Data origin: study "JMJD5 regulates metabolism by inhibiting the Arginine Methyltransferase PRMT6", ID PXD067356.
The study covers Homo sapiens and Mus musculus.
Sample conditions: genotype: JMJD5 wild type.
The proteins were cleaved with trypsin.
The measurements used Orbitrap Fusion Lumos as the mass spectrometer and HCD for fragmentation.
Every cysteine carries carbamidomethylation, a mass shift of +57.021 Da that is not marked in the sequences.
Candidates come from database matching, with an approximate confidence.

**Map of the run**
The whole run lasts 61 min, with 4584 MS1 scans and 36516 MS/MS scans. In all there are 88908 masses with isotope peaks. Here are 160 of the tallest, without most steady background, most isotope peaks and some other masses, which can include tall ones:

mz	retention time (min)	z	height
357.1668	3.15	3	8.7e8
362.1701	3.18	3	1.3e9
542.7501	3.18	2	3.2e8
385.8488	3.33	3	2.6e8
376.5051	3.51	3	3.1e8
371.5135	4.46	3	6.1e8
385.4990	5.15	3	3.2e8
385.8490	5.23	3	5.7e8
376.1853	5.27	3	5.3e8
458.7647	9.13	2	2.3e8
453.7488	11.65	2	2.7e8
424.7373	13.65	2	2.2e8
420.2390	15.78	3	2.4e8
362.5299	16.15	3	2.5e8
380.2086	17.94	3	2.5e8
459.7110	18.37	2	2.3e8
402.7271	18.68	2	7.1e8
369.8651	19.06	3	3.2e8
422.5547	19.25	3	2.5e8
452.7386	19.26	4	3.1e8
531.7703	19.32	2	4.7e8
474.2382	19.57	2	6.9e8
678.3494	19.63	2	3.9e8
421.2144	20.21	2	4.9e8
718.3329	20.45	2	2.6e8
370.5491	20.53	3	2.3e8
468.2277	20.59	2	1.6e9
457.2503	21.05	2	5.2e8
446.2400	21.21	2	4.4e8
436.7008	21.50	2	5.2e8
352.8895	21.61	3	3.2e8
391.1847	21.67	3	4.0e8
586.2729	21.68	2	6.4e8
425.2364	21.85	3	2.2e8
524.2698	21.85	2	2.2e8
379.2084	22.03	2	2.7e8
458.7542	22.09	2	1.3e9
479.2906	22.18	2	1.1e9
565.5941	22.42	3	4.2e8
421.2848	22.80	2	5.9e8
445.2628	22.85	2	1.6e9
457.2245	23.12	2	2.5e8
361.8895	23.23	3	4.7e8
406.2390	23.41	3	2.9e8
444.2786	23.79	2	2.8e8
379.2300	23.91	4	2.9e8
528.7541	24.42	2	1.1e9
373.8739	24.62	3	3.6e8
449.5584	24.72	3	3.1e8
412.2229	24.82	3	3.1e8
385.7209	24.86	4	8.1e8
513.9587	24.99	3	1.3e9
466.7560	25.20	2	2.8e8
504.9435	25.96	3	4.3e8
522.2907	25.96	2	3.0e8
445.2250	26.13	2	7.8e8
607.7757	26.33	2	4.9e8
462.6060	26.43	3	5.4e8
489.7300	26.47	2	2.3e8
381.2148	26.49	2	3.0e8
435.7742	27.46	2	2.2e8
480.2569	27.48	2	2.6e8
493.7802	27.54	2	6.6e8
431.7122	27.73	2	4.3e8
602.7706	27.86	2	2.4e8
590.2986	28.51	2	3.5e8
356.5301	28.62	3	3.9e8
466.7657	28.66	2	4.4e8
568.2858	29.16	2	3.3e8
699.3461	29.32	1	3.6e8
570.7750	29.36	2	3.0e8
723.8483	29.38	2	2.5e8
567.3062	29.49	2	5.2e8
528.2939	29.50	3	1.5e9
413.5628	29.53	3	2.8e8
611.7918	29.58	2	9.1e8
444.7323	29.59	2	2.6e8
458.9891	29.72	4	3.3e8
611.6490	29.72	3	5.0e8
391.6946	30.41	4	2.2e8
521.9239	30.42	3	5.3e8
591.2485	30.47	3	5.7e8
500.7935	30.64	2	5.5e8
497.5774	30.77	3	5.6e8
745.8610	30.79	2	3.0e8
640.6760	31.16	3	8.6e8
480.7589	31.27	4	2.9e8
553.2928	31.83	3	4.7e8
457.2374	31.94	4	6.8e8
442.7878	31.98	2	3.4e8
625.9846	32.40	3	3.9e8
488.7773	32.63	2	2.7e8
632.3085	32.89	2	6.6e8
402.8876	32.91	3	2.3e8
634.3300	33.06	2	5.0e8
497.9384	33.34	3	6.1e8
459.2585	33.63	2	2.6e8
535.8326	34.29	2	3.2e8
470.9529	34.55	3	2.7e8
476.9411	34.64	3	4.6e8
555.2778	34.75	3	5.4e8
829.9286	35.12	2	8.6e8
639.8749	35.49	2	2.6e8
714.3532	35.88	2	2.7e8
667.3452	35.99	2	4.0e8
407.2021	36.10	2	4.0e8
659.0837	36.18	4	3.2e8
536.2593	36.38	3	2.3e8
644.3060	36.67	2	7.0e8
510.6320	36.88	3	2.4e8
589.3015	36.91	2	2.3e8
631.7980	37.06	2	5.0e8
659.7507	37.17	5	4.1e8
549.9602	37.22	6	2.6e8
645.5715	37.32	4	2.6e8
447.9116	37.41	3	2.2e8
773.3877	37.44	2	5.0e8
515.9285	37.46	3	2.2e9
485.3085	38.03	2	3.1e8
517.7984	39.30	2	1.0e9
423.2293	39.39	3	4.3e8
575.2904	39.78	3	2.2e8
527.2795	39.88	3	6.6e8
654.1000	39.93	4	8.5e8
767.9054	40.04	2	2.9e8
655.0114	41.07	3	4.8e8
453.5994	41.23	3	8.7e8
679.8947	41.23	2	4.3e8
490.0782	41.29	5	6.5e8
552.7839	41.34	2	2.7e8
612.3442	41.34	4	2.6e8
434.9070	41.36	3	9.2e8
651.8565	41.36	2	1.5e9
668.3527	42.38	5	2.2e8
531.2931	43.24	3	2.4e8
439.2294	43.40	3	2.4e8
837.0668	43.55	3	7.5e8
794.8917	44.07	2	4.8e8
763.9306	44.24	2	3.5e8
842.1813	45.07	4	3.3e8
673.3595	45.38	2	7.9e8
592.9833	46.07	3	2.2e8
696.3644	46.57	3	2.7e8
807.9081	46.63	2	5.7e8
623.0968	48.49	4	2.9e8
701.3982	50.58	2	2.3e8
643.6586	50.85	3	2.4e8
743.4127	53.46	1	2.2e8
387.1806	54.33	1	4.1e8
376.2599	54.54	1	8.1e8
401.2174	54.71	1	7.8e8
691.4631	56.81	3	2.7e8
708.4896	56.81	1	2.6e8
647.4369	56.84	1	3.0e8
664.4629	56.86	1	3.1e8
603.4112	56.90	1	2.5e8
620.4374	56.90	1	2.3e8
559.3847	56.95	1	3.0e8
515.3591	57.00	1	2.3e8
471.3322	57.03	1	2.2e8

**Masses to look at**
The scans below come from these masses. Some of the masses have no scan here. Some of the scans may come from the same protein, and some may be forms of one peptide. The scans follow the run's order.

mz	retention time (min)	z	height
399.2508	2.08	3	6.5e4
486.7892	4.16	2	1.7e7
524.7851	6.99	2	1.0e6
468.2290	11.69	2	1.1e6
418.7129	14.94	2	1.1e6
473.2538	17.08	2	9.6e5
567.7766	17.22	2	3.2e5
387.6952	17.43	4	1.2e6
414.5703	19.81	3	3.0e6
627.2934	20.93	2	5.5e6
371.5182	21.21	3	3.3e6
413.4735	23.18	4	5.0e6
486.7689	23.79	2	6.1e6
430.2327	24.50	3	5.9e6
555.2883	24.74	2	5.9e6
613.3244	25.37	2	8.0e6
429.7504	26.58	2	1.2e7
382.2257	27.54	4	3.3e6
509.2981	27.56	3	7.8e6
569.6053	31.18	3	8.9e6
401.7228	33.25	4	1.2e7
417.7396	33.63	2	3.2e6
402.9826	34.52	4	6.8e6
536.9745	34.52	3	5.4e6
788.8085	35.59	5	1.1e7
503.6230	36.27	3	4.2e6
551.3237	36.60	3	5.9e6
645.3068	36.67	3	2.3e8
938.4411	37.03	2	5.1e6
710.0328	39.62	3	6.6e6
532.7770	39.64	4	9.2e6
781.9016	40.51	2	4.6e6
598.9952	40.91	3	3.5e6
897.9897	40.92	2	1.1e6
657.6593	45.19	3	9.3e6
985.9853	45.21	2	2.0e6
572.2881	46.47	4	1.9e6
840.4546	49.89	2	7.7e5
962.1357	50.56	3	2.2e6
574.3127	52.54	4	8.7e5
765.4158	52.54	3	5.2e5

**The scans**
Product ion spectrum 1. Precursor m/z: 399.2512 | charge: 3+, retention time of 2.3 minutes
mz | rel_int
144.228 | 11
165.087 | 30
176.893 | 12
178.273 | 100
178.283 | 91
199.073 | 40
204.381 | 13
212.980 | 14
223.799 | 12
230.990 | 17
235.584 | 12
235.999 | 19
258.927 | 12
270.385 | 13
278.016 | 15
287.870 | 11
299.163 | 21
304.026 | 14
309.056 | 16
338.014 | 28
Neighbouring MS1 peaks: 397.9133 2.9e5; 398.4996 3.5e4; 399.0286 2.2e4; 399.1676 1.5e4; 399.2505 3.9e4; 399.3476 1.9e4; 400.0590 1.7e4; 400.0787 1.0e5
Match: unknown

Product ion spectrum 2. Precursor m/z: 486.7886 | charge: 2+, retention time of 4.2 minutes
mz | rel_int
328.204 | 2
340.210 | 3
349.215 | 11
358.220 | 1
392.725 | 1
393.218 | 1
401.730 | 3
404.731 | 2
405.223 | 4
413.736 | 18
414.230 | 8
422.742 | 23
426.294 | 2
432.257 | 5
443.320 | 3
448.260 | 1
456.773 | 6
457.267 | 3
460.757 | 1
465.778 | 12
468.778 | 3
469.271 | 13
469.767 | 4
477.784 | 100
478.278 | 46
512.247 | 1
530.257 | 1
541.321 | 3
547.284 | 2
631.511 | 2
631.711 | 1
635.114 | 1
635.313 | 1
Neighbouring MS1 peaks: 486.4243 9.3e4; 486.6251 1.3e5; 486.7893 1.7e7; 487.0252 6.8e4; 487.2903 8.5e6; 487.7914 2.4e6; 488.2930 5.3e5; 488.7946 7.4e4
Match: no reliable match

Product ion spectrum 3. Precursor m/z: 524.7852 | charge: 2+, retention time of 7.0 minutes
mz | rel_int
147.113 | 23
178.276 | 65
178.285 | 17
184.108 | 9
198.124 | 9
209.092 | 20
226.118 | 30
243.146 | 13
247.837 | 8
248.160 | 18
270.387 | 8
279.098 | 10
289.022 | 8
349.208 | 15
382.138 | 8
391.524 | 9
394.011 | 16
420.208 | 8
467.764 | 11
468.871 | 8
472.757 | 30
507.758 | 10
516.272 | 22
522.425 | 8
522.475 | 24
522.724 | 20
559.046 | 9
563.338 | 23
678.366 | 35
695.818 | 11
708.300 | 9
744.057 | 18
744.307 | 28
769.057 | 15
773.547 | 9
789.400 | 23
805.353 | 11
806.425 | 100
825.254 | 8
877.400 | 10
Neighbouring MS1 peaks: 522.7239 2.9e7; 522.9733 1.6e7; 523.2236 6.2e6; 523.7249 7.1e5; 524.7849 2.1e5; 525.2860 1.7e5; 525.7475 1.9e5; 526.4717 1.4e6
Match: NKQDTITTK 99%
Source protein: Breast cancer type 2 susceptibility protein (BRCA2, P51587)
Matched peaks:
- y1, 147.113
- b2-NH3, 226.118
- b2, 243.146
- y2, 248.160
- y3, 349.208
- y8++, 467.764
- precursor-NH3++, 516.272
- y5, 563.338
- y6, 678.366
- y7-NH3, 789.400
- y7, 806.425

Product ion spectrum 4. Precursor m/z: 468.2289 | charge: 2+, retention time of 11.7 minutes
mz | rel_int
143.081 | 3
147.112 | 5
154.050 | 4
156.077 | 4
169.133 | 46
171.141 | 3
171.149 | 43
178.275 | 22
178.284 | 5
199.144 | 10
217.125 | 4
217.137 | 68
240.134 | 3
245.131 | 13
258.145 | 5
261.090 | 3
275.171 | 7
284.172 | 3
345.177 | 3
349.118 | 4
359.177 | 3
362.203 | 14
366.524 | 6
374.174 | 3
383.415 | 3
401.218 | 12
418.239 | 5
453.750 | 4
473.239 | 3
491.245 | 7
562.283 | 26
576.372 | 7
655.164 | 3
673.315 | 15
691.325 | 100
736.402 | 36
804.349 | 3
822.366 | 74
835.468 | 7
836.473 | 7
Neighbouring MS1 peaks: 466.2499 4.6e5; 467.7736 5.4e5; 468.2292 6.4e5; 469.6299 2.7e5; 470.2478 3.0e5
Match: IMEAESQK 99%
Source protein: Fanconi-associated nuclease 1 (FAN1, Q9Y2M0)
Matched peaks:
- y1, 147.112
- a2, 217.137
- b2, 245.131
- y2-NH3, 258.145
- internal-ME, 261.090
- y2, 275.171
- y3-NH3, 345.177
- y3, 362.203
- b3, 374.174
- y4-H2O, 473.239
- y4, 491.245
- y5, 562.283
- y6-H2O, 673.315
- y6, 691.325
- y7-H2O, 804.349
- y7, 822.366

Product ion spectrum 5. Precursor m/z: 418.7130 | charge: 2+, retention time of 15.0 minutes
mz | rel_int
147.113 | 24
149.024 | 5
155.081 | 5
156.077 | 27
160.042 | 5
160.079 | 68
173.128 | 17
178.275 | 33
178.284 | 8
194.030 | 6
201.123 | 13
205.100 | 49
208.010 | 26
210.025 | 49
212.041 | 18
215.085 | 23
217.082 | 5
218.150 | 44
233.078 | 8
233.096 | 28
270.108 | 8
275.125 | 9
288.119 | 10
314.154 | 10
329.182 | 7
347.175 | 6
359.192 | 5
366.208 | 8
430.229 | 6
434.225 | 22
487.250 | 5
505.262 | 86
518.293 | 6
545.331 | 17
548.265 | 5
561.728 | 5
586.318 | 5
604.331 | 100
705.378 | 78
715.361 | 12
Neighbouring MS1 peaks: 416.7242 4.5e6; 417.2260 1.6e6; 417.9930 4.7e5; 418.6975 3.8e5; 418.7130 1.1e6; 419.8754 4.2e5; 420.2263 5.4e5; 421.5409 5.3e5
Match: MTVASEAK 99%
Source protein: Fanconi-associated nuclease 1 (FAN1, Q9Y2M0)
Matched peaks:
- y1, 147.113
- y2-NH3, 201.123
- a2, 205.100
- b2-H2O, 215.085
- internal-SE, 217.082
- y2, 218.150
- b2, 233.096
- internal-ASE-H2O, 270.108
- internal-ASE, 288.119
- b3-H2O, 314.154
- y3-H2O, 329.182
- internal-TVAS, 359.192
- y4, 434.225
- y5-H2O, 487.250
- y5, 505.262
- y6-H2O, 586.318
- y6, 604.331
- y7, 705.378

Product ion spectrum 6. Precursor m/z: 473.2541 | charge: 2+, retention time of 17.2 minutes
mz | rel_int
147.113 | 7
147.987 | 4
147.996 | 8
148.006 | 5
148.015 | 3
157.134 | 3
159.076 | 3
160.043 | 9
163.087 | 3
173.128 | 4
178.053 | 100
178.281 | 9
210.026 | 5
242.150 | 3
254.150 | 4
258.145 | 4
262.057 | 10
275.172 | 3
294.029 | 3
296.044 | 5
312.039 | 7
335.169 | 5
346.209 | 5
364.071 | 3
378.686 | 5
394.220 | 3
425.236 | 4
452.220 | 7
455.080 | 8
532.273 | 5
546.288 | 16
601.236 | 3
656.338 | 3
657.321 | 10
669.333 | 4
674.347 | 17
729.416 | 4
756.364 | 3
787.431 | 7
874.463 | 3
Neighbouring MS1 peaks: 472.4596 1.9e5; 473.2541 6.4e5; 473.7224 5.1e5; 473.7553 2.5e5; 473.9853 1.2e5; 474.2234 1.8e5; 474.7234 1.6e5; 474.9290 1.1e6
Match: ASLQGDVQK 99%
Source protein: Kinetochore protein NDC80 homolog (NDC80, O14777)
Matched peaks:
- y1, 147.113
- b2, 159.076
- b3-H2O, 254.150
- y2-NH3, 258.145
- y2, 275.172
- y7++, 394.220
- y5, 546.288
- y6-H2O, 656.338
- y6-NH3, 657.321
- y6, 674.347
- y7, 787.431
- y8, 874.463

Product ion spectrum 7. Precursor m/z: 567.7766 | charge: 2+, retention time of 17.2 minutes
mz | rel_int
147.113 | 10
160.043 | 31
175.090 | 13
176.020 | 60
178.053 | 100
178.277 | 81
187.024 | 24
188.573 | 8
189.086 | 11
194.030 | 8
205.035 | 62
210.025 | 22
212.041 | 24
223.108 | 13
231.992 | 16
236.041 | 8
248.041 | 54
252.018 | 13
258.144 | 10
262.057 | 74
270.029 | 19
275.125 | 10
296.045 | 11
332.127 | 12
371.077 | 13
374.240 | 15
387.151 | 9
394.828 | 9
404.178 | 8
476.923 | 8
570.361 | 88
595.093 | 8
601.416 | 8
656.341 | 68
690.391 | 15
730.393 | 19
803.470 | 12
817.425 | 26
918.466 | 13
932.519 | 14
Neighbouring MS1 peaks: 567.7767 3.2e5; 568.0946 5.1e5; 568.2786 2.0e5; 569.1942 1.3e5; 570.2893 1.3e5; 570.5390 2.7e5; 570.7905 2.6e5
Match: ESTSCPVVQK 99%
Source protein: Nucleolar protein 11 (NOL11, Q9H8H0)
Matched peaks:
- y1, 147.113
- a2, 189.086
- y2-NH3, 258.144
- y3, 374.240
- b4-H2O, 387.151
- y5, 570.361
- y6, 730.393
- y7, 817.425
- y8, 918.466

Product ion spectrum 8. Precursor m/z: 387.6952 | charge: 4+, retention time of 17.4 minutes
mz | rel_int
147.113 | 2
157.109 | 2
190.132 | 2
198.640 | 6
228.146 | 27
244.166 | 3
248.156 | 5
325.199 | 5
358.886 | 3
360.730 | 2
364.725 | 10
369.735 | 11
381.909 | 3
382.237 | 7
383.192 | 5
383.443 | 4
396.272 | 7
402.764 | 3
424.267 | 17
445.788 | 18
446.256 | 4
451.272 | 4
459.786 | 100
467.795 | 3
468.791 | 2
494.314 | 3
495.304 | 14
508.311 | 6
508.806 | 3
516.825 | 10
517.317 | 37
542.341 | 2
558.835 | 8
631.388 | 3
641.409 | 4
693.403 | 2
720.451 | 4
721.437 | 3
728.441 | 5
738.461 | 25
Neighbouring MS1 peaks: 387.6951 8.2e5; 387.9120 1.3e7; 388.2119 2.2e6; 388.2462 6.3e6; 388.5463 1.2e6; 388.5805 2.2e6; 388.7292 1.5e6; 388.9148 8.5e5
Match: RIHTGERPYMCK 60%
Source protein: Zinc finger protein 8 (ZNF8, P17098), if the peptide is right
Matched peaks:
- y1, 147.113
- precursor-H2O++++, 383.192
- precursor-NH3++++, 383.443

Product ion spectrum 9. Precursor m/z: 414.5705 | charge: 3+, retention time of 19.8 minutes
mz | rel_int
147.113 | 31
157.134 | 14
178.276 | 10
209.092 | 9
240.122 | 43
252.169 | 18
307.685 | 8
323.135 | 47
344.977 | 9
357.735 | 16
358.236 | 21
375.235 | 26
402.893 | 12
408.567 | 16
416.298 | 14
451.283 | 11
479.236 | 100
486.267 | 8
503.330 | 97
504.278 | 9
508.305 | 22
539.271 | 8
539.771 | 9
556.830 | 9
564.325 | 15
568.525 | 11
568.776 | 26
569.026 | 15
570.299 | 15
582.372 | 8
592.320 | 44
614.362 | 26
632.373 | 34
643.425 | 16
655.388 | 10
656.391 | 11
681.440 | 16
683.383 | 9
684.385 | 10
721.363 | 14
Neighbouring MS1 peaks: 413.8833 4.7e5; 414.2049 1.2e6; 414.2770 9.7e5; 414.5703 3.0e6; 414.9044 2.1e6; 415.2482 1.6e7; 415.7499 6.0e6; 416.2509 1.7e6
Match: EPNRLESLRK 99%
Source protein: Kinetochore protein NDC80 homolog (NDC80, O14777)
Matched peaks:
- y1, 147.113
- b2-H2O, 209.092
- b4-H2O++, 240.122
- y4++, 252.169
- y5-H2O++, 307.685
- b3-H2O, 323.135
- precursor-H2O+++, 408.567
- y3, 416.298
- y7++, 451.283
- b4-H2O, 479.236
- internal-RLES, 486.267
- y4, 503.330
- y8++, 508.305
- y9++, 556.830
- b5-H2O, 592.320
- y5-H2O, 614.362
- y5, 632.373
- b6-H2O, 721.363

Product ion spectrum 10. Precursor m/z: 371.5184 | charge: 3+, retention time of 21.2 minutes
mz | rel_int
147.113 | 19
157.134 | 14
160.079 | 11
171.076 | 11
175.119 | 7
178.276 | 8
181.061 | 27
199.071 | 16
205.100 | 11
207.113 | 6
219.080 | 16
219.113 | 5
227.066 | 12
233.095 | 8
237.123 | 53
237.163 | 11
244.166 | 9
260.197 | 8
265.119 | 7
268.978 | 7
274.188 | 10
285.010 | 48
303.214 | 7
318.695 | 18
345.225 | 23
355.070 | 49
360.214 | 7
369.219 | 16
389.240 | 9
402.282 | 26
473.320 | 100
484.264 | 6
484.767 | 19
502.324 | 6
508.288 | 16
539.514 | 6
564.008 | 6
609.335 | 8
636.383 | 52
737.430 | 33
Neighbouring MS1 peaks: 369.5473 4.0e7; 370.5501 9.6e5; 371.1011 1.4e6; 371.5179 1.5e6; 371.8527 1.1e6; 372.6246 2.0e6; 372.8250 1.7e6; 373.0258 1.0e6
Match: EDMTYAVRK 99%
Source protein: Serine/arginine-rich splicing factor 1 (SRSF1, Q07955)
Matched peaks:
- y1, 147.113
- internal-MT-CO, 205.100
- b2-H2O, 227.066
- internal-MT, 233.095
- internal-TY-CO, 237.123
- y4++, 237.163
- internal-TY, 265.119
- y2, 303.214
- y5++, 318.695
- y6-H2O++, 360.214
- y6++, 369.219
- y3, 402.282
- y4, 473.320
- y5, 636.383
- y6, 737.430

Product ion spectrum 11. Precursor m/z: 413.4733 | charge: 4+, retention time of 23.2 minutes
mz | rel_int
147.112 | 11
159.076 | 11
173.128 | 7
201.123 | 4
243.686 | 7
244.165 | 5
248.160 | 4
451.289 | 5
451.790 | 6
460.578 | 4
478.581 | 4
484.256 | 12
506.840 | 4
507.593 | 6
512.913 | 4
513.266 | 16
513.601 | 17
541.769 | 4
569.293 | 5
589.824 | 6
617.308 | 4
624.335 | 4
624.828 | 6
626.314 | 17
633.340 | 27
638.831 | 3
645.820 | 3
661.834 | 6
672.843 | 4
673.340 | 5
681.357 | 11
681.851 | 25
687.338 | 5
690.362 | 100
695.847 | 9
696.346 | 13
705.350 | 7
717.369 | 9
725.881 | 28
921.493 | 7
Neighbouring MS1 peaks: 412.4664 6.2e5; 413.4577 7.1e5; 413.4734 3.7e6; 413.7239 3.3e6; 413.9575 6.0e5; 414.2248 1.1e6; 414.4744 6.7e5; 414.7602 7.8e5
Match: ISANSTRPARWYTK 99%
Source protein: Breast cancer type 2 susceptibility protein (BRCA2, P51587)
Matched peaks:
- y1, 147.112
- internal-SA, 159.076
- a2, 173.128
- b2, 201.123
- a3, 244.165
- y2, 248.160
- y11+++, 460.578
- y12+++, 484.256
- y13+++, 513.266
- y13+++ 13C, 513.601
- y9++, 589.824
- y10-H2O++, 624.335
- y10-NH3++, 624.828
- y10++, 633.340
- y11-H2O++, 681.357
- y11-NH3++, 681.851
- y11++, 690.362
- y12-NH3++, 717.369
- y12++, 725.881
- y7, 921.493

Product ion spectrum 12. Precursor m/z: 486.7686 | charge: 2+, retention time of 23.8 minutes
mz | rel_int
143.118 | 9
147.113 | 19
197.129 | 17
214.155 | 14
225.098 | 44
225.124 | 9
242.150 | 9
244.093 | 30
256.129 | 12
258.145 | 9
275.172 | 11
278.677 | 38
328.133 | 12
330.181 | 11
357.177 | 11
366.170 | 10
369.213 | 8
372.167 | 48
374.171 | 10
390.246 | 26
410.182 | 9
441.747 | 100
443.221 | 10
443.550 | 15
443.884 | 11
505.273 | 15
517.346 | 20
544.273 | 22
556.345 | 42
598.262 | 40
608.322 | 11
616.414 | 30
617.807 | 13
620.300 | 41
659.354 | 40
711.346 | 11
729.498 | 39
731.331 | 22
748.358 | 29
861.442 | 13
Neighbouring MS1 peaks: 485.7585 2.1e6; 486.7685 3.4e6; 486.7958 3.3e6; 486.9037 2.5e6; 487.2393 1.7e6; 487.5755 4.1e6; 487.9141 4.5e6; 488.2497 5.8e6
Match: none found
A peptide near this m/z would explain some peaks: SHFPELQDDSRK, 3+, precursor 486.90. Ions: y1 147.113, b2 225.098, b3 372.167, y3 390.246, y4 505.273, b5 598.262, y5 620.300, b6 711.346, y6 748.358, y7 861.442

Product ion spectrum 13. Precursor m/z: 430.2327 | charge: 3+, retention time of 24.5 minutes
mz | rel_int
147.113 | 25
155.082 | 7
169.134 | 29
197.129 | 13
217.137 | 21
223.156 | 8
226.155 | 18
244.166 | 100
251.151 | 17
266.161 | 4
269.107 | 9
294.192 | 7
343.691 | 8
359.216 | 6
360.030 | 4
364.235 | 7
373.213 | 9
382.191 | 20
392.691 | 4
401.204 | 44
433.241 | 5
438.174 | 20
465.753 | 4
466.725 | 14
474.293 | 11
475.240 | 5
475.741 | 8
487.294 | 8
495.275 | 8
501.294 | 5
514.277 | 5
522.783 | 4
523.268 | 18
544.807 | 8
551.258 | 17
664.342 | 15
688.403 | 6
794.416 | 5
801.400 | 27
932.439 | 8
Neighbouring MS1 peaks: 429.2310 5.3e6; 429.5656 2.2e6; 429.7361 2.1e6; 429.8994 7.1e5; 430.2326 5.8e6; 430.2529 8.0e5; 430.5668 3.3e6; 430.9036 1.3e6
Match: LMHILHANDPK 99%
Source protein: Breast cancer type 2 susceptibility protein (BRCA2, P51587)
Matched peaks:
- y1, 147.113
- a2, 217.137
- y2-H2O, 226.155
- y2, 244.166
- internal-HIL, 364.235
- b6++, 373.213
- b3, 382.191
- internal-HAND, 438.174
- b8++, 465.753
- b4, 495.275
- internal-HILH, 501.294
- y9++, 522.783
- b9++, 523.268
- y7, 794.416

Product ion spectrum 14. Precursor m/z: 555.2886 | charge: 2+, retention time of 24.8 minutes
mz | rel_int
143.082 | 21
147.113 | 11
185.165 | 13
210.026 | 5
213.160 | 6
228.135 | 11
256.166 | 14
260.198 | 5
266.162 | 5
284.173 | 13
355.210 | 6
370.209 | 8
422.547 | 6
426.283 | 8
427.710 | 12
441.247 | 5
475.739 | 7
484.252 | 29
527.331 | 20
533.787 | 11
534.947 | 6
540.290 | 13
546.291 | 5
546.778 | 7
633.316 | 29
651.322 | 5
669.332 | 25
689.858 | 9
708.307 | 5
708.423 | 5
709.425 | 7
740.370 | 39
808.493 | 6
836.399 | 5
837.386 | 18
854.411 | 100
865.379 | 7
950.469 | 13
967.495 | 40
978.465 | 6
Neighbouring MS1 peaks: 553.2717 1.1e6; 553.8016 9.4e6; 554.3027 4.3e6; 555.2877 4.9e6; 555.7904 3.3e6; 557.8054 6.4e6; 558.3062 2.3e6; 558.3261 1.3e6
Match: no confident match

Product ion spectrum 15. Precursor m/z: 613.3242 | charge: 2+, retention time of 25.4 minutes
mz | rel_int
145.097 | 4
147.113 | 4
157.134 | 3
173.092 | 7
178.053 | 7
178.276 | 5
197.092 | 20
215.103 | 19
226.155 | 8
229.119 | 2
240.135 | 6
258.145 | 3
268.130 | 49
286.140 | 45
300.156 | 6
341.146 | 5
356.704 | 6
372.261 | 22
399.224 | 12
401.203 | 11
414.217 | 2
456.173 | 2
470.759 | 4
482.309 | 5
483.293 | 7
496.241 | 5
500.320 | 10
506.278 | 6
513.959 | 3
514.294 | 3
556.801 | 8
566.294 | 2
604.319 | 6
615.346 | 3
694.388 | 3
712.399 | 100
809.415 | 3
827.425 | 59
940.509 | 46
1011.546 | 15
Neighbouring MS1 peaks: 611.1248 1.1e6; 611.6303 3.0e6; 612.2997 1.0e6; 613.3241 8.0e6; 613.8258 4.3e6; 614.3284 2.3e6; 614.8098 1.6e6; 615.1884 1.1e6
Match: ADVEVPPEKNK 90%
Source protein: Adipocyte enhancer-binding protein 1 (Aebp1, Q640N1, Mus musculus)
Matched peaks:
- y1, 147.113
- internal-DV, 215.103
- internal-VE, 229.119
- a3, 258.145
- b3-H2O, 268.130
- b3, 286.140
- y6++, 356.704
- y8++, 470.759
- b5-H2O, 496.241
- internal-PPEKN, 566.294
- precursor-H2O++, 604.319
- y5, 615.346
- y6-H2O, 694.388
- y6, 712.399
- y8, 940.509

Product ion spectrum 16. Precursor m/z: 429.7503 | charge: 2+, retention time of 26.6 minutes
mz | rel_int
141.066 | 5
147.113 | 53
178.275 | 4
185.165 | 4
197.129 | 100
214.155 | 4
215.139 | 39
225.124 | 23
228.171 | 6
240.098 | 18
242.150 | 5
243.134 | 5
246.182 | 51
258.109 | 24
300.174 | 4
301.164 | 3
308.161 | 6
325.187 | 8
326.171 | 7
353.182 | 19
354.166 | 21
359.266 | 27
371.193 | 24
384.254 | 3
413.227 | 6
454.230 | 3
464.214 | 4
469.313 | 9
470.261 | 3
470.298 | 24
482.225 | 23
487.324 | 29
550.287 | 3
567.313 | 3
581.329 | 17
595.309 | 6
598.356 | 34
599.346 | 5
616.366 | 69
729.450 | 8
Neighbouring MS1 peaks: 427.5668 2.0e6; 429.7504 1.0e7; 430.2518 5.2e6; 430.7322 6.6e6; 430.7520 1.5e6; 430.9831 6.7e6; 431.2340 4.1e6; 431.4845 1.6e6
Match: ELEQIVK 99%
Source protein: Protein salvador homolog 1 (SAV1, Q9H4B6)
Matched peaks:
- y1, 147.113
- internal-QI-CO, 214.155
- a2, 215.139
- b2-H2O, 225.124
- y2-H2O, 228.171
- internal-EQ-H2O, 240.098
- internal-QI, 242.150
- b2, 243.134
- y2, 246.182
- internal-EQ, 258.109
- y5-NH3++, 300.174
- internal-LEQ-H2O, 353.182
- b3-H2O, 354.166
- y3, 359.266
- internal-LEQ, 371.193
- y4-H2O, 469.313
- internal-EQIV, 470.261
- y4-NH3, 470.298
- b4-H2O, 482.225
- y4, 487.324
- b5-H2O, 595.309
- y5-H2O, 598.356
- y5-NH3, 599.346
- y5, 616.366
- y6, 729.450

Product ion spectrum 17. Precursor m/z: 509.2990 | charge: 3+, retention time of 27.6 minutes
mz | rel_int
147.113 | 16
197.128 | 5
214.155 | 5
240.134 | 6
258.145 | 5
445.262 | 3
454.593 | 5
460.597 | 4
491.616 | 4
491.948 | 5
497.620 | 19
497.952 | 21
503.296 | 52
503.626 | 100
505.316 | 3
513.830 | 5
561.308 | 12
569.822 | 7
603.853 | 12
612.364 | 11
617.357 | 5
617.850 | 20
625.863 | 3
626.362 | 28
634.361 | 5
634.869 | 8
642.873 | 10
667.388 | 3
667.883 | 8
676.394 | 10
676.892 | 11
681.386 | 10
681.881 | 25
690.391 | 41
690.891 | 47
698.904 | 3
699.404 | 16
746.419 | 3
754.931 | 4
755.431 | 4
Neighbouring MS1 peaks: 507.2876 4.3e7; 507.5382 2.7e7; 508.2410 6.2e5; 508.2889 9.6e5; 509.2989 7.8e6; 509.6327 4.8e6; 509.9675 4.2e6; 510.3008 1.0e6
Match: QLEEARRLAALQK 99%
Source protein: Cell division cycle 5-like protein (CDC5L, Q99459)
Matched peaks:
- y1, 147.113
- a2, 214.155
- y2-NH3, 258.145
- precursor-H2O+++, 503.296
- precursor-NH3+++, 503.626
- y9-NH3++, 505.316
- y9++, 513.830
- b10-NH3++, 561.308
- b10++, 569.822
- b11-H2O++, 617.357
- b11-NH3++, 617.850
- b11++, 626.362
- y11-NH3++, 634.361
- y11++, 642.873
- b12-H2O++, 681.386
- b12-NH3++, 681.881
- b12++, 690.391
- b12++ 13C, 690.891

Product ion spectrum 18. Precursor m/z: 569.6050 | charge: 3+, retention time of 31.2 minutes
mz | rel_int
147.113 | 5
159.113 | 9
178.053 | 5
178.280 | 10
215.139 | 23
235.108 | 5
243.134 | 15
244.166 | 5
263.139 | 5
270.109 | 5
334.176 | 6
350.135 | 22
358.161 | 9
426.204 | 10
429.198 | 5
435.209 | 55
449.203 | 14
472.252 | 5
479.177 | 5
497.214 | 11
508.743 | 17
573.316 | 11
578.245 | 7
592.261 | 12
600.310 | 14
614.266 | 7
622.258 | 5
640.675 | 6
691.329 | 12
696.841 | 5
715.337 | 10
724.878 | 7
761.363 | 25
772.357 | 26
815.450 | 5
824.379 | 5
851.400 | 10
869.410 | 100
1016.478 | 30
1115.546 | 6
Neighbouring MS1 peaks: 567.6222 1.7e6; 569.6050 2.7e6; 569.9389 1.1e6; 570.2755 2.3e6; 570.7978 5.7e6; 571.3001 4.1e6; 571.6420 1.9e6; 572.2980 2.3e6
Match: LEDAYVFPGDGASHTK 99%
Source protein: DNA-directed RNA polymerase III subunit RPC8 (POLR3H, Q9Y535)
Matched peaks:
- y1, 147.113
- a2, 215.139
- internal-AY, 235.108
- b2, 243.134
- y5-H2O++, 263.139
- internal-PGD, 270.109
- internal-AYV, 334.176
- internal-DAY, 350.135
- b3, 358.161
- y9-H2O++, 426.204
- b4, 429.198
- y9++, 435.209
- internal-DAYV, 449.203
- y4, 472.252
- internal-EDAY, 479.177
- y10++, 508.743
- b5, 592.261
- y6, 600.310
- b6, 691.329
- y7, 715.337
- y8, 772.357
- y9-H2O, 851.400
- y9, 869.410
- y10, 1016.478
- y11, 1115.546

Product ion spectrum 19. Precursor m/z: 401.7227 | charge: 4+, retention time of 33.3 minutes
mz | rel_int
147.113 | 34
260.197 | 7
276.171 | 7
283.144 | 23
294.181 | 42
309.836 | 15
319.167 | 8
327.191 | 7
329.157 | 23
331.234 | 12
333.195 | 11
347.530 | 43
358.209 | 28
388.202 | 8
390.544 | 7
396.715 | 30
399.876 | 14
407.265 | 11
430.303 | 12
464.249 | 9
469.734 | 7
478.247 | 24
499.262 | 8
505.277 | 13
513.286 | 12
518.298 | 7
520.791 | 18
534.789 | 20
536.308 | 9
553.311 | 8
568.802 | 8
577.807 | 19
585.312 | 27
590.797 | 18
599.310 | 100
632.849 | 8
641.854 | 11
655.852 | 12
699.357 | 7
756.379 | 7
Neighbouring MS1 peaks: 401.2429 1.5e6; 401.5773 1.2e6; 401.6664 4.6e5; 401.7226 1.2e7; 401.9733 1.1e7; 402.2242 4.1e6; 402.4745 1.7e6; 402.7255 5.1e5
Match: (carb)-ERIGHRYIEIFK 80%
Source protein: Heterogeneous nuclear ribonucleoprotein H (HNRNPH1, P31943) (or a close relative), if the peptide is right
Matched peaks:
- y1, 147.113
- y2-H2O, 276.171
- y2, 294.181
- b7+++, 319.167
- b2, 329.157
- b6-NH3++, 388.202
- b6++, 396.715
- b9+++, 399.876
- y3, 407.265
- b7-NH3++, 469.734
- b7++, 478.247
- b4, 499.262
- y4-H2O, 518.298
- b8++, 534.789
- y4, 536.308
- y8++, 553.311
- b9-NH3++, 590.797
- b9++, 599.310
- b10++, 655.852

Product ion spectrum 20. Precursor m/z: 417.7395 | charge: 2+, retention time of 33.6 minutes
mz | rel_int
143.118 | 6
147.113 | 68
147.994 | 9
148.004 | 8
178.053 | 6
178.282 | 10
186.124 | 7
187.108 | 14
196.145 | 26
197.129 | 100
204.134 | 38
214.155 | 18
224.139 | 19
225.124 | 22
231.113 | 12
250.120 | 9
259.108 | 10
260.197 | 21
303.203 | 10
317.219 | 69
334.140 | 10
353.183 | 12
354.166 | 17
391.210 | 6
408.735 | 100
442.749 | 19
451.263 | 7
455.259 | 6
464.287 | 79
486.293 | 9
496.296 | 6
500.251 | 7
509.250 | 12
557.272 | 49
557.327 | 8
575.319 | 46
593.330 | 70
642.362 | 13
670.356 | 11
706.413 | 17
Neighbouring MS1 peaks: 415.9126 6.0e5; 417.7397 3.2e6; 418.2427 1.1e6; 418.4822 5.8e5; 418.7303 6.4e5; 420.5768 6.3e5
Match: QLEFGLK 99%
Source protein: Zinc finger protein 8 (ZNF8, P17098)
Matched peaks:
- y1, 147.113
- a2, 214.155
- b2-H2O, 224.139
- b2-NH3, 225.124
- y2, 260.197
- y3, 317.219
- internal-EFG, 334.140
- b3-H2O, 353.183
- b3-NH3, 354.166
- precursor-H2O++, 408.735
- y4, 464.287
- b4-H2O, 500.251
- b5-H2O, 557.272
- y5-H2O, 575.319
- y5, 593.330
- b6-H2O, 670.356
- y6, 706.413

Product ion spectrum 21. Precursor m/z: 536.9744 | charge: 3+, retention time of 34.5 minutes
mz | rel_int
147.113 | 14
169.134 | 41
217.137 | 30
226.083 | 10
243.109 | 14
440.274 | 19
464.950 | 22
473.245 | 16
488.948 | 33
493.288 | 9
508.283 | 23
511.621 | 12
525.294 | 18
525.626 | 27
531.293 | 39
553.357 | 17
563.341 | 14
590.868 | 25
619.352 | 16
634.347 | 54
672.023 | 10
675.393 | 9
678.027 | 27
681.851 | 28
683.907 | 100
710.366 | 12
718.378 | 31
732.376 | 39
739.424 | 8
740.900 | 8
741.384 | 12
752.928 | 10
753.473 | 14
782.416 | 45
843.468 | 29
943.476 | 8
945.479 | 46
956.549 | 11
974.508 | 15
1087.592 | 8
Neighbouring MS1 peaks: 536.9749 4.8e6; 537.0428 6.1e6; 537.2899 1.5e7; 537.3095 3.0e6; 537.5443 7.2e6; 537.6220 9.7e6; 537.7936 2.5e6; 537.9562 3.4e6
Match: NQWSRIASLLHRK 99%
Source protein: Cell division cycle 5-like protein (CDC5L, Q99459)
Matched peaks:
- y1, 147.113
- b2-NH3, 226.083
- b2, 243.109
- y3, 440.274
- y4, 553.357
- y10++, 590.868
- y11-NH3++, 675.393
- y11++, 683.907
- y12-NH3++, 739.424
- y6, 753.473
- b8, 943.476

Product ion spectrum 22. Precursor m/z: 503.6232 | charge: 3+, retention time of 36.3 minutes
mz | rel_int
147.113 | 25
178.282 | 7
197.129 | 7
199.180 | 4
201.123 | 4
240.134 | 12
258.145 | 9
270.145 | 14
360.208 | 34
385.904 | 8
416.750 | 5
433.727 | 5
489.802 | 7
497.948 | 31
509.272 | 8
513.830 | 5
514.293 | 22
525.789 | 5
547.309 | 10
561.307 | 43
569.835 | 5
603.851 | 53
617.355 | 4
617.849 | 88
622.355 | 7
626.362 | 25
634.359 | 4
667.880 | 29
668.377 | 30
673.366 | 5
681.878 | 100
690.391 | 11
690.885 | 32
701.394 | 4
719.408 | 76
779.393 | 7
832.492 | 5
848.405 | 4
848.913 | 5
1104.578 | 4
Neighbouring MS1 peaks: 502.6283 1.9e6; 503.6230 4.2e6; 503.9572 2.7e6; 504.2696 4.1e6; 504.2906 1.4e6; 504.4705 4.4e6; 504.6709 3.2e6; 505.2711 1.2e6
Relative to scan 17, this peptide measures about 17.03 Da lighter. The peaks in common include that scan's y1 and y9++. Moved by the same mass, divided by the ion's charge: that scan's b10++ to 561.307, b11++ to 617.849, b12++ to 681.878.
Match: (pyro)-QLEEARRLAALQK 99%
Source protein: Cell division cycle 5-like protein (CDC5L, Q99459)
Matched peaks:
- y1, 147.113
- a2, 197.129
- y2-NH3, 258.145
- y10+++, 385.904
- b7++, 433.727
- precursor-NH3+++, 497.948
- y9++, 513.830
- b9++, 525.789
- b10++, 561.307
- y10-NH3++, 569.835
- b11++, 617.849
- y11-NH3++, 634.359
- b12-NH3++, 673.366
- b12++, 681.878
- b10-NH3, 1104.578

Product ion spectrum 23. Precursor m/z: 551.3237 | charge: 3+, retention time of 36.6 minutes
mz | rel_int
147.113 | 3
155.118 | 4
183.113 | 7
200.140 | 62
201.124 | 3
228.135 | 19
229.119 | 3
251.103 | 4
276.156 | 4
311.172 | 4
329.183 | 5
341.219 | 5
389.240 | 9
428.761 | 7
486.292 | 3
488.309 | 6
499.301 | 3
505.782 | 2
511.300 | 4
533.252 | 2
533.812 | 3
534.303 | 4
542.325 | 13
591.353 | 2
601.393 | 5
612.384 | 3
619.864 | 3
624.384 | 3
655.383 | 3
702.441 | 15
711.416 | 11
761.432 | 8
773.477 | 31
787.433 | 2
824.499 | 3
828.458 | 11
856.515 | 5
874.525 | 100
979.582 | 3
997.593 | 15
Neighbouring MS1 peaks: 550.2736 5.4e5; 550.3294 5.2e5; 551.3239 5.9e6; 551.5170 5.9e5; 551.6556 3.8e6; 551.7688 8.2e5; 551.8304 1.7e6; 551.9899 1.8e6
Match: TQRLISELSLLNHK 90%
Source protein: Phosphatidylinositol 4-kinase beta (PI4KB, Q9UBF8)
Matched peaks:
- y1, 147.113
- b4, 499.301
- b9-H2O++, 505.782
- y4, 511.300
- b5, 612.384
- y5, 624.384
- y6, 711.416
- y7, 824.499
- b7, 828.458
Probably co-isolated: NLTATLVLEK, 2+, precursor 551.33. Ions: b2 228.135, y2 276.156, b3 329.183, y3 389.240, y4 488.309, y5 601.393, y6 702.441, y7 773.477, y8 874.525

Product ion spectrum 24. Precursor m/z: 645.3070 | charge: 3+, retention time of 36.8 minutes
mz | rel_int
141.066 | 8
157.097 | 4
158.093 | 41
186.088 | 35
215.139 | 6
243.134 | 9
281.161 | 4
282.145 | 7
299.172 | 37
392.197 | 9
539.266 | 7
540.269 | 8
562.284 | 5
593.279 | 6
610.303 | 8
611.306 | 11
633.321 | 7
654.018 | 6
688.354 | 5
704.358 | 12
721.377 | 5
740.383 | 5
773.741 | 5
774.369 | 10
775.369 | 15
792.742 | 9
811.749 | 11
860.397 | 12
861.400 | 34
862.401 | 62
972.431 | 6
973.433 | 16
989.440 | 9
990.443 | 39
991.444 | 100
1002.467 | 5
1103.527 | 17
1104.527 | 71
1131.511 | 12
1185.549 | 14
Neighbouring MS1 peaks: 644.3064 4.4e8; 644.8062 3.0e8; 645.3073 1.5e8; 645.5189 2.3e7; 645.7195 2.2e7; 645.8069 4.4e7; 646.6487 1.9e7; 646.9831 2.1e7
Match: unidentified
A peptide near this m/z would explain some peaks: NALESYAFNMK, 2+, precursor 644.31. Ions: b2 186.088, b3 299.172, y3 392.197, y4 539.266, y5 610.303, y7 860.397, y8 989.440

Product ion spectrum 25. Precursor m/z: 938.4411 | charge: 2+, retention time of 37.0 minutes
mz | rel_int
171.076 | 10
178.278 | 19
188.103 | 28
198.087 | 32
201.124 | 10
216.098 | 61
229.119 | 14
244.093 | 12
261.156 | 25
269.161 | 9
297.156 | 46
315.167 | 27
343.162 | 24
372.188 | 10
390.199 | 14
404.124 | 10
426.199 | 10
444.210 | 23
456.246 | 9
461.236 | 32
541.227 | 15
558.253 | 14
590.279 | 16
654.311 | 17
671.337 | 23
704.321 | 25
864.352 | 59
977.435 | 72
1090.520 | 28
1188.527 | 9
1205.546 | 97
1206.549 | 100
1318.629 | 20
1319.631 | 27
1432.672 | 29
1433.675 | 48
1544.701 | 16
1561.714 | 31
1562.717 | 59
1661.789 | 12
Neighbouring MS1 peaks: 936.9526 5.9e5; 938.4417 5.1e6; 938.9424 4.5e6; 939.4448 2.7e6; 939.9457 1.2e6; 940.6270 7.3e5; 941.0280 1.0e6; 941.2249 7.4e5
Match: NTVENIDILCNEAENK 99%
Source protein: Breast cancer type 2 susceptibility protein (BRCA2, P51587)
Matched peaks:
- a2, 188.103
- b2-H2O, 198.087
- internal-TV, 201.124
- b2, 216.098
- internal-VE, 229.119
- internal-EN, 244.093
- y2, 261.156
- b3-H2O, 297.156
- b3, 315.167
- internal-VEN, 343.162
- y3-H2O, 372.188
- y3, 390.199
- internal-CNE, 404.124
- b4-H2O, 426.199
- b4, 444.210
- internal-VENI, 456.246
- y4, 461.236
- b5-NH3, 541.227
- b5, 558.253
- y5, 590.279
- b6-NH3, 654.311
- b6, 671.337
- y6, 704.321
- y7, 864.352
- y8, 977.435
- y9, 1090.520
- y10-NH3, 1188.527
- y10, 1205.546
- y10 13C, 1206.549
- y11, 1318.629
- y11 13C, 1319.631
- y12, 1432.672
- y12 13C, 1433.675
- y13-NH3, 1544.701
- y13, 1561.714

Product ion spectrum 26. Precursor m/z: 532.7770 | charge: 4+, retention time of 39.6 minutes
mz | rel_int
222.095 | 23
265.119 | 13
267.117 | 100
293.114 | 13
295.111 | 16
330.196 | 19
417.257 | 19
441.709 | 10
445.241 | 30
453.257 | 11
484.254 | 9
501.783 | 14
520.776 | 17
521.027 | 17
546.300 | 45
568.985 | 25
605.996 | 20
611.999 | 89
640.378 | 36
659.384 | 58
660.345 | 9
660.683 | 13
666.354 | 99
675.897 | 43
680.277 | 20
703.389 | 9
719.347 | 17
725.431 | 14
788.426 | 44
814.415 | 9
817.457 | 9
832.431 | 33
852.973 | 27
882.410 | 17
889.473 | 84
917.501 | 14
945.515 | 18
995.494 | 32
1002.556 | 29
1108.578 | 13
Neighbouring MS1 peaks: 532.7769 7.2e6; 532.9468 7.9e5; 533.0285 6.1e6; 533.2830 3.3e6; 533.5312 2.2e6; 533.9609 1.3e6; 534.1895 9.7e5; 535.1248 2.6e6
Match: MYEAYRQALLTELENRK 99%
Source protein: Protein salvador homolog 1 (SAV1, Q9H4B6)
Matched peaks:
- internal-YE-CO, 265.119
- a2, 267.117
- internal-YE, 293.114
- b2, 295.111
- y5++, 330.196
- y3, 417.257
- y7++, 445.241
- y8++, 501.783
- y4, 546.300
- y14+++, 568.985
- y15+++, 611.999
- y5, 659.384
- y16+++, 666.354
- y6, 788.426
- y13++, 817.457
- y14++, 852.973
- y7, 889.473
- y15++, 917.501
- y8, 1002.556

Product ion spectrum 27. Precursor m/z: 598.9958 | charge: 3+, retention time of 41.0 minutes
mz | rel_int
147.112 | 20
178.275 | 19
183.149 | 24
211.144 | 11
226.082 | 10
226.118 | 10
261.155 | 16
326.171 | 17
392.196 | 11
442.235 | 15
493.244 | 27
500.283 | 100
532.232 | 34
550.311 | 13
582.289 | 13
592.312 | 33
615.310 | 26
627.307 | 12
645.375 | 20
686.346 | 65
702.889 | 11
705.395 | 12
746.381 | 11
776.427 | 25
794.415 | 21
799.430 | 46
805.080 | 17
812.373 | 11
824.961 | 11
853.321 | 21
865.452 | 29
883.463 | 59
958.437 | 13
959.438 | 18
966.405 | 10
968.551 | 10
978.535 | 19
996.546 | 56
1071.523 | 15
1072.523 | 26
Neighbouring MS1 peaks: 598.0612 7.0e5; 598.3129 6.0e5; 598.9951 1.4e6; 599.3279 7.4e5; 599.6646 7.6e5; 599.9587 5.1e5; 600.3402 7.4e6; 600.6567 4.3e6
Match: EGAVRGLEALLADPQQK 90%
Source protein: Nucleolar protein 11 (NOL11, Q9H8H0)
Matched peaks:
- y1, 147.112
- internal-PQ, 226.118
- b9++, 442.235
- y4, 500.283
- y5, 615.310
- y6, 686.346
- b8-H2O, 794.415
- y7, 799.430
- y16-NH3++, 824.961
- b9-H2O, 865.452
- b9, 883.463
- a10, 968.551
- b10-H2O, 978.535
- b10, 996.546

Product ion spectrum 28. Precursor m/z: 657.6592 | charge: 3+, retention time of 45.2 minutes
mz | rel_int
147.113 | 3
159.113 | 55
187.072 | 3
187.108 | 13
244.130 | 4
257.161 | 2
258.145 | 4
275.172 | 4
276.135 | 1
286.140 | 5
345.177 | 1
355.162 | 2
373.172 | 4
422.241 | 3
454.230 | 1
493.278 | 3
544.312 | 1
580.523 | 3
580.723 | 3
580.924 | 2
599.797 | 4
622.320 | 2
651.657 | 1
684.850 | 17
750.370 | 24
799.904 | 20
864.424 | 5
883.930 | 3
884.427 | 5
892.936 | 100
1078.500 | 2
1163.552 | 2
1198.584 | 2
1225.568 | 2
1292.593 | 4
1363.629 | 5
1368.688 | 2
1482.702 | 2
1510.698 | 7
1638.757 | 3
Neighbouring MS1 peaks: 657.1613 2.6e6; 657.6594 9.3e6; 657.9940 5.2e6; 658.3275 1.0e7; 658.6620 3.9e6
Match: SVGEVMGIGRSFEEAFQK 99%
Source protein: Multifunctional protein CAD (CAD, P27708)
Matched peaks:
- y1, 147.113
- a2, 159.113
- internal-GE, 187.072
- b2, 187.108
- b3, 244.130
- y2-H2O, 257.161
- y2-NH3, 258.145
- y2, 275.172
- internal-FQ, 276.135
- internal-VGE, 286.140
- a4, 345.177
- b4-H2O, 355.162
- b4, 373.172
- y3, 422.241
- b5-H2O, 454.230
- y4, 493.278
- y10++, 599.797
- y5, 622.320
- precursor-H2O+++, 651.657
- y12++, 684.850
- y13++, 750.370
- y14++, 799.904
- y15++, 864.424
- y16-H2O++, 883.930
- y16-NH3++, 884.427
- y16++, 892.936
- y10, 1198.584
- y12, 1368.688
- y13-NH3, 1482.702

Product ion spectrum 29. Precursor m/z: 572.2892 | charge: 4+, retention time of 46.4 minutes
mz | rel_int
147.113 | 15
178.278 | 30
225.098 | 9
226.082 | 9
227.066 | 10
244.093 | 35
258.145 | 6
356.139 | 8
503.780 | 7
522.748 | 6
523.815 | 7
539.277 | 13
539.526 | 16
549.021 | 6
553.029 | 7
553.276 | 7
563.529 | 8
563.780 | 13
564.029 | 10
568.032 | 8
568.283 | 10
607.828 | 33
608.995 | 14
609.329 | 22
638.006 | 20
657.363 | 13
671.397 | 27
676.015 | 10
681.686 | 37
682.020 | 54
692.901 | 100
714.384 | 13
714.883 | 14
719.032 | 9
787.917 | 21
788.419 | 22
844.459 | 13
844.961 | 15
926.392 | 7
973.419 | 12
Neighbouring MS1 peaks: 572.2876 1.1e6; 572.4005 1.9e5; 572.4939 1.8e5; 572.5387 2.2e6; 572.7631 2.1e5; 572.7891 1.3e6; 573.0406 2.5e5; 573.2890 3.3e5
Match: DQMSHLFNVAHTLRMMVQK 99%
Source protein: Multifunctional protein CAD (CAD, P27708)
Matched peaks:
- y1, 147.113
- b2-H2O, 226.082
- b2-NH3, 227.066
- b2, 244.093
- y2-NH3, 258.145
- internal-MSH, 356.139
- y8++, 503.780
- precursor-NH3++++, 568.032
- precursor-NH3++++ 13C, 568.283
- y10++, 607.828
- y15+++, 608.995
- y15+++ 13C, 609.329
- y16+++, 638.006
- y11++, 657.363
- y17+++, 681.686
- y17+++ 13C, 682.020
- y12++, 714.384
- y12++ 13C, 714.883
- y13++, 787.917
- y13++ 13C, 788.419
- y14++, 844.459
- y14++ 13C, 844.961
- b8, 973.419

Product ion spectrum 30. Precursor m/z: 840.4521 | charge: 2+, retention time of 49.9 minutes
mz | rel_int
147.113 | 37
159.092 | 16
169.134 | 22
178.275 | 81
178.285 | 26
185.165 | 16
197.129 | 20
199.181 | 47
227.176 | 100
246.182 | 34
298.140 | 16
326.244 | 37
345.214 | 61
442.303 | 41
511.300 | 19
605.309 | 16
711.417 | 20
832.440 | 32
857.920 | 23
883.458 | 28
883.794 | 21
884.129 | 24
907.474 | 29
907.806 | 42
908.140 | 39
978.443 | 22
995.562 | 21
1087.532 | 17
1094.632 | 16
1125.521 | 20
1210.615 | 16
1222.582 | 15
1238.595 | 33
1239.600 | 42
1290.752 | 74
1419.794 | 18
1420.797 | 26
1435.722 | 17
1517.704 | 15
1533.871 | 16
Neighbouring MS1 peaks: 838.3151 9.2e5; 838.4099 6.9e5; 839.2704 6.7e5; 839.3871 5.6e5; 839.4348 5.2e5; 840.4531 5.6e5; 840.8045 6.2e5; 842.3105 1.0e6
Match: M(ox)IEPVVNAVSIHQVK 90%
Source protein: Phosphatidylinositol 4-kinase beta (PI4KB, Q9UBF8)
Matched peaks:
- y1, 147.113
- b2-CH4SO, 197.129
- y2, 246.182
- y4, 511.300
- y6, 711.417
- y9, 995.562
- y10, 1094.632
- y12, 1290.752
- y13, 1419.794
- y13 13C, 1420.797

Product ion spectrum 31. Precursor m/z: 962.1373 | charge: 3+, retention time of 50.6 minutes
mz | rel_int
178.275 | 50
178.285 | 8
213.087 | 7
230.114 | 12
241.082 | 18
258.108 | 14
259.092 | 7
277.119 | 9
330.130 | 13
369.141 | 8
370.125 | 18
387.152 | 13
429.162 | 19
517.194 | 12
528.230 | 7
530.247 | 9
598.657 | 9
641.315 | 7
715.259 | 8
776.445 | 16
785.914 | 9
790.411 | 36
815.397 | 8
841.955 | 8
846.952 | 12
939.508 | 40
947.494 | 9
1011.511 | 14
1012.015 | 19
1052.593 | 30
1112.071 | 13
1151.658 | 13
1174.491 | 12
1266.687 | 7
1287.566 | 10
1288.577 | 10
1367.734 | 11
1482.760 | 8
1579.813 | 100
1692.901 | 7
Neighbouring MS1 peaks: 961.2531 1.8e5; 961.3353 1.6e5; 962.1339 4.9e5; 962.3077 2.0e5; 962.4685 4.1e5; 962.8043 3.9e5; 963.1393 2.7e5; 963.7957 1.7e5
Match: QEEFESIEEALPDTDVLYMTRIQK 99%
Source protein: Multifunctional protein CAD (CAD, P27708)
Matched peaks:
- internal-PD, 213.087
- a2, 230.114
- b2-NH3, 241.082
- b2, 258.108
- internal-EE, 259.092
- internal-EF, 277.119
- internal-EEA, 330.130
- b3-H2O, 369.141
- b3-NH3, 370.125
- b3, 387.152
- internal-PDTD, 429.162
- b4-NH3, 517.194
- internal-PDTDV, 528.230
- internal-PDTDVL, 641.315
- y6, 776.445
- y13++, 790.411
- y14++, 846.952
- y7, 939.508
- y17++, 1011.511
- y17++ 13C, 1012.015
- y8, 1052.593
- y9, 1151.658
- b10-H2O, 1174.491
- y10, 1266.687
- b11-H2O, 1287.566
- b11-H2O 13C, 1288.577
- y11, 1367.734
- y12, 1482.760
- y13, 1579.813
- y14, 1692.901

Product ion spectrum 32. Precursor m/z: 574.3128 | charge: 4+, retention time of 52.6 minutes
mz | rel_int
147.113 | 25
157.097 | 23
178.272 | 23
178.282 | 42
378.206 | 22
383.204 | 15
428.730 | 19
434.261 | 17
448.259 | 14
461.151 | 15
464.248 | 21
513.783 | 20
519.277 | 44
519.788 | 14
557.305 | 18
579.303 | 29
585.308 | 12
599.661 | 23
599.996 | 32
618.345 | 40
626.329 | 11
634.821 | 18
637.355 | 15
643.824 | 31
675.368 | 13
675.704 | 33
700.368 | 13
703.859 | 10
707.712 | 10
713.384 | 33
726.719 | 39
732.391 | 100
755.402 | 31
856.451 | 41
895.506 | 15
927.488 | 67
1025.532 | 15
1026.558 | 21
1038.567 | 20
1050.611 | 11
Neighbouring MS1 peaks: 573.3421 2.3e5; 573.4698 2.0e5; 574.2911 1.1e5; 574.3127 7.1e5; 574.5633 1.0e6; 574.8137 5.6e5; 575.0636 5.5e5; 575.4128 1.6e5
Match: VGNNLQRLLEMVATHVGSVEK 99%
Source protein: Kinetochore protein NDC80 homolog (NDC80, O14777)
Matched peaks:
- y1, 147.113
- b2, 157.097
- y7++, 378.206
- b7-NH3++, 383.204
- y8++, 428.730
- b8++, 448.259
- y9++, 464.248
- y10++, 513.783
- y5, 519.277
- y11++, 579.303
- y16+++, 599.661
- y16+++ 13C, 599.996
- y6, 618.345
- b6, 626.329
- y12-H2O++, 634.821
- y17+++, 637.355
- y12++, 643.824
- y18+++, 675.368
- y13++, 700.368
- y19+++, 713.384
- y20+++, 732.391
- y7, 755.402
- y8, 856.451
- b8, 895.506
- y9, 927.488
- y10, 1026.558

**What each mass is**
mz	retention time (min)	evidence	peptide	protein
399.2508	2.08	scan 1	not assigned	-
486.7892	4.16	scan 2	not assigned	-
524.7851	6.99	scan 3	NKQDTITTK	BRCA2
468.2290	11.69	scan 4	IMEAESQK	FAN1
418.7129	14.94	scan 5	MTVASEAK	FAN1
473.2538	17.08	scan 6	ASLQGDVQK	NDC80
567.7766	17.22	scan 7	ESTSCPVVQK	NOL11
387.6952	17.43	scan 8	RIHTGERPYMCK (uncertain)	ZNF8, if the peptide is right
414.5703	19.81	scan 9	EPNRLESLRK	NDC80
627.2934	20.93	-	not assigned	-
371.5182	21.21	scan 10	EDMTYAVRK	SRSF1
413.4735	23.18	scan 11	ISANSTRPARWYTK	BRCA2
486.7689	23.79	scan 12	not assigned	-
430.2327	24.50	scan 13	LMHILHANDPK	BRCA2
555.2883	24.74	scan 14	not assigned	-
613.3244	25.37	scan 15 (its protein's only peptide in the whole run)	ADVEVPPEKNK	Aebp1 (rests on one peptide)
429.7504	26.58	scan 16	ELEQIVK	SAV1
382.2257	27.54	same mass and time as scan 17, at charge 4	QLEEARRLAALQK	CDC5L
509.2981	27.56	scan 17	QLEEARRLAALQK	CDC5L
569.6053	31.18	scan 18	LEDAYVFPGDGASHTK	POLR3H
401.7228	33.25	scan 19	(carb)-ERIGHRYIEIFK (uncertain)	HNRNPH1 (or a close relative), if the peptide is right
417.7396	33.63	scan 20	QLEFGLK	ZNF8
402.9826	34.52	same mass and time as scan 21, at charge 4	NQWSRIASLLHRK	CDC5L
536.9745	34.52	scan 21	NQWSRIASLLHRK	CDC5L
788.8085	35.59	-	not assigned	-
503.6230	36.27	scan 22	(pyro)-QLEEARRLAALQK	CDC5L
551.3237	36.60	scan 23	TQRLISELSLLNHK	PI4KB
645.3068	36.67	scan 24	not assigned	-
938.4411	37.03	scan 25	NTVENIDILCNEAENK	BRCA2
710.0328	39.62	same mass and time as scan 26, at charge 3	MYEAYRQALLTELENRK	SAV1
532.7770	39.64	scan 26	MYEAYRQALLTELENRK	SAV1
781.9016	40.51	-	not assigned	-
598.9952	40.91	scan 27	EGAVRGLEALLADPQQK	NOL11
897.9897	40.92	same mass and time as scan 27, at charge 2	EGAVRGLEALLADPQQK	NOL11
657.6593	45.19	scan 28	SVGEVMGIGRSFEEAFQK	CAD
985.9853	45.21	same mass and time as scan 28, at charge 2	SVGEVMGIGRSFEEAFQK	CAD
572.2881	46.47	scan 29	DQMSHLFNVAHTLRMMVQK	CAD
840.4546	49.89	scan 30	M(ox)IEPVVNAVSIHQVK	PI4KB
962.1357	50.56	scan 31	QEEFESIEEALPDTDVLYMTRIQK	CAD
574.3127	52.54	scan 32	VGNNLQRLLEMVATHVGSVEK	NDC80
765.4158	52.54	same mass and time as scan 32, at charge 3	VGNNLQRLLEMVATHVGSVEK	NDC80

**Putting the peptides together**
- Scans 3, 11, 13 and 25: 4 peptides of Breast cancer type 2 susceptibility protein (BRCA2, P51587). These scans cover residues 2778-2791, 3164-3190 and 3407-3415 of its 3418 residues.
- Scans 4 and 5: 2 peptides of Fanconi-associated nuclease 1 (FAN1, Q9Y2M0). These scans cover residues 236-243 and 306-313 of its 1017 residues.
- Scans 6, 9 and 32: 3 peptides of Kinetochore protein NDC80 homolog (NDC80, O14777). These scans cover residues 289-298, 301-309 and 578-598 of its 642 residues.
- Scans 7 and 27: 2 peptides of Nucleolar protein 11 (NOL11, Q9H8H0). These scans cover residues 126-142 and 574-583 of its 719 residues.
- Scans 16 and 26: 2 peptides of Protein salvador homolog 1 (SAV1, Q9H4B6). These scans cover residues 346-369 of its 383 residues.
- Scans 17, 21 and 22: 2 peptides of Cell division cycle 5-like protein (CDC5L, Q99459). These scans cover residues 29-41 and 175-187 of its 802 residues.
- Scans 23 and 30: 2 peptides of Phosphatidylinositol 4-kinase beta (PI4KB, Q9UBF8). These scans cover residues 349-362 and 609-623 of its 816 residues.
- Scans 28, 29 and 31: 3 peptides of Multifunctional protein CAD (CAD, P27708). These scans cover residues 761-778, 1935-1953 and 2126-2149 of its 2225 residues.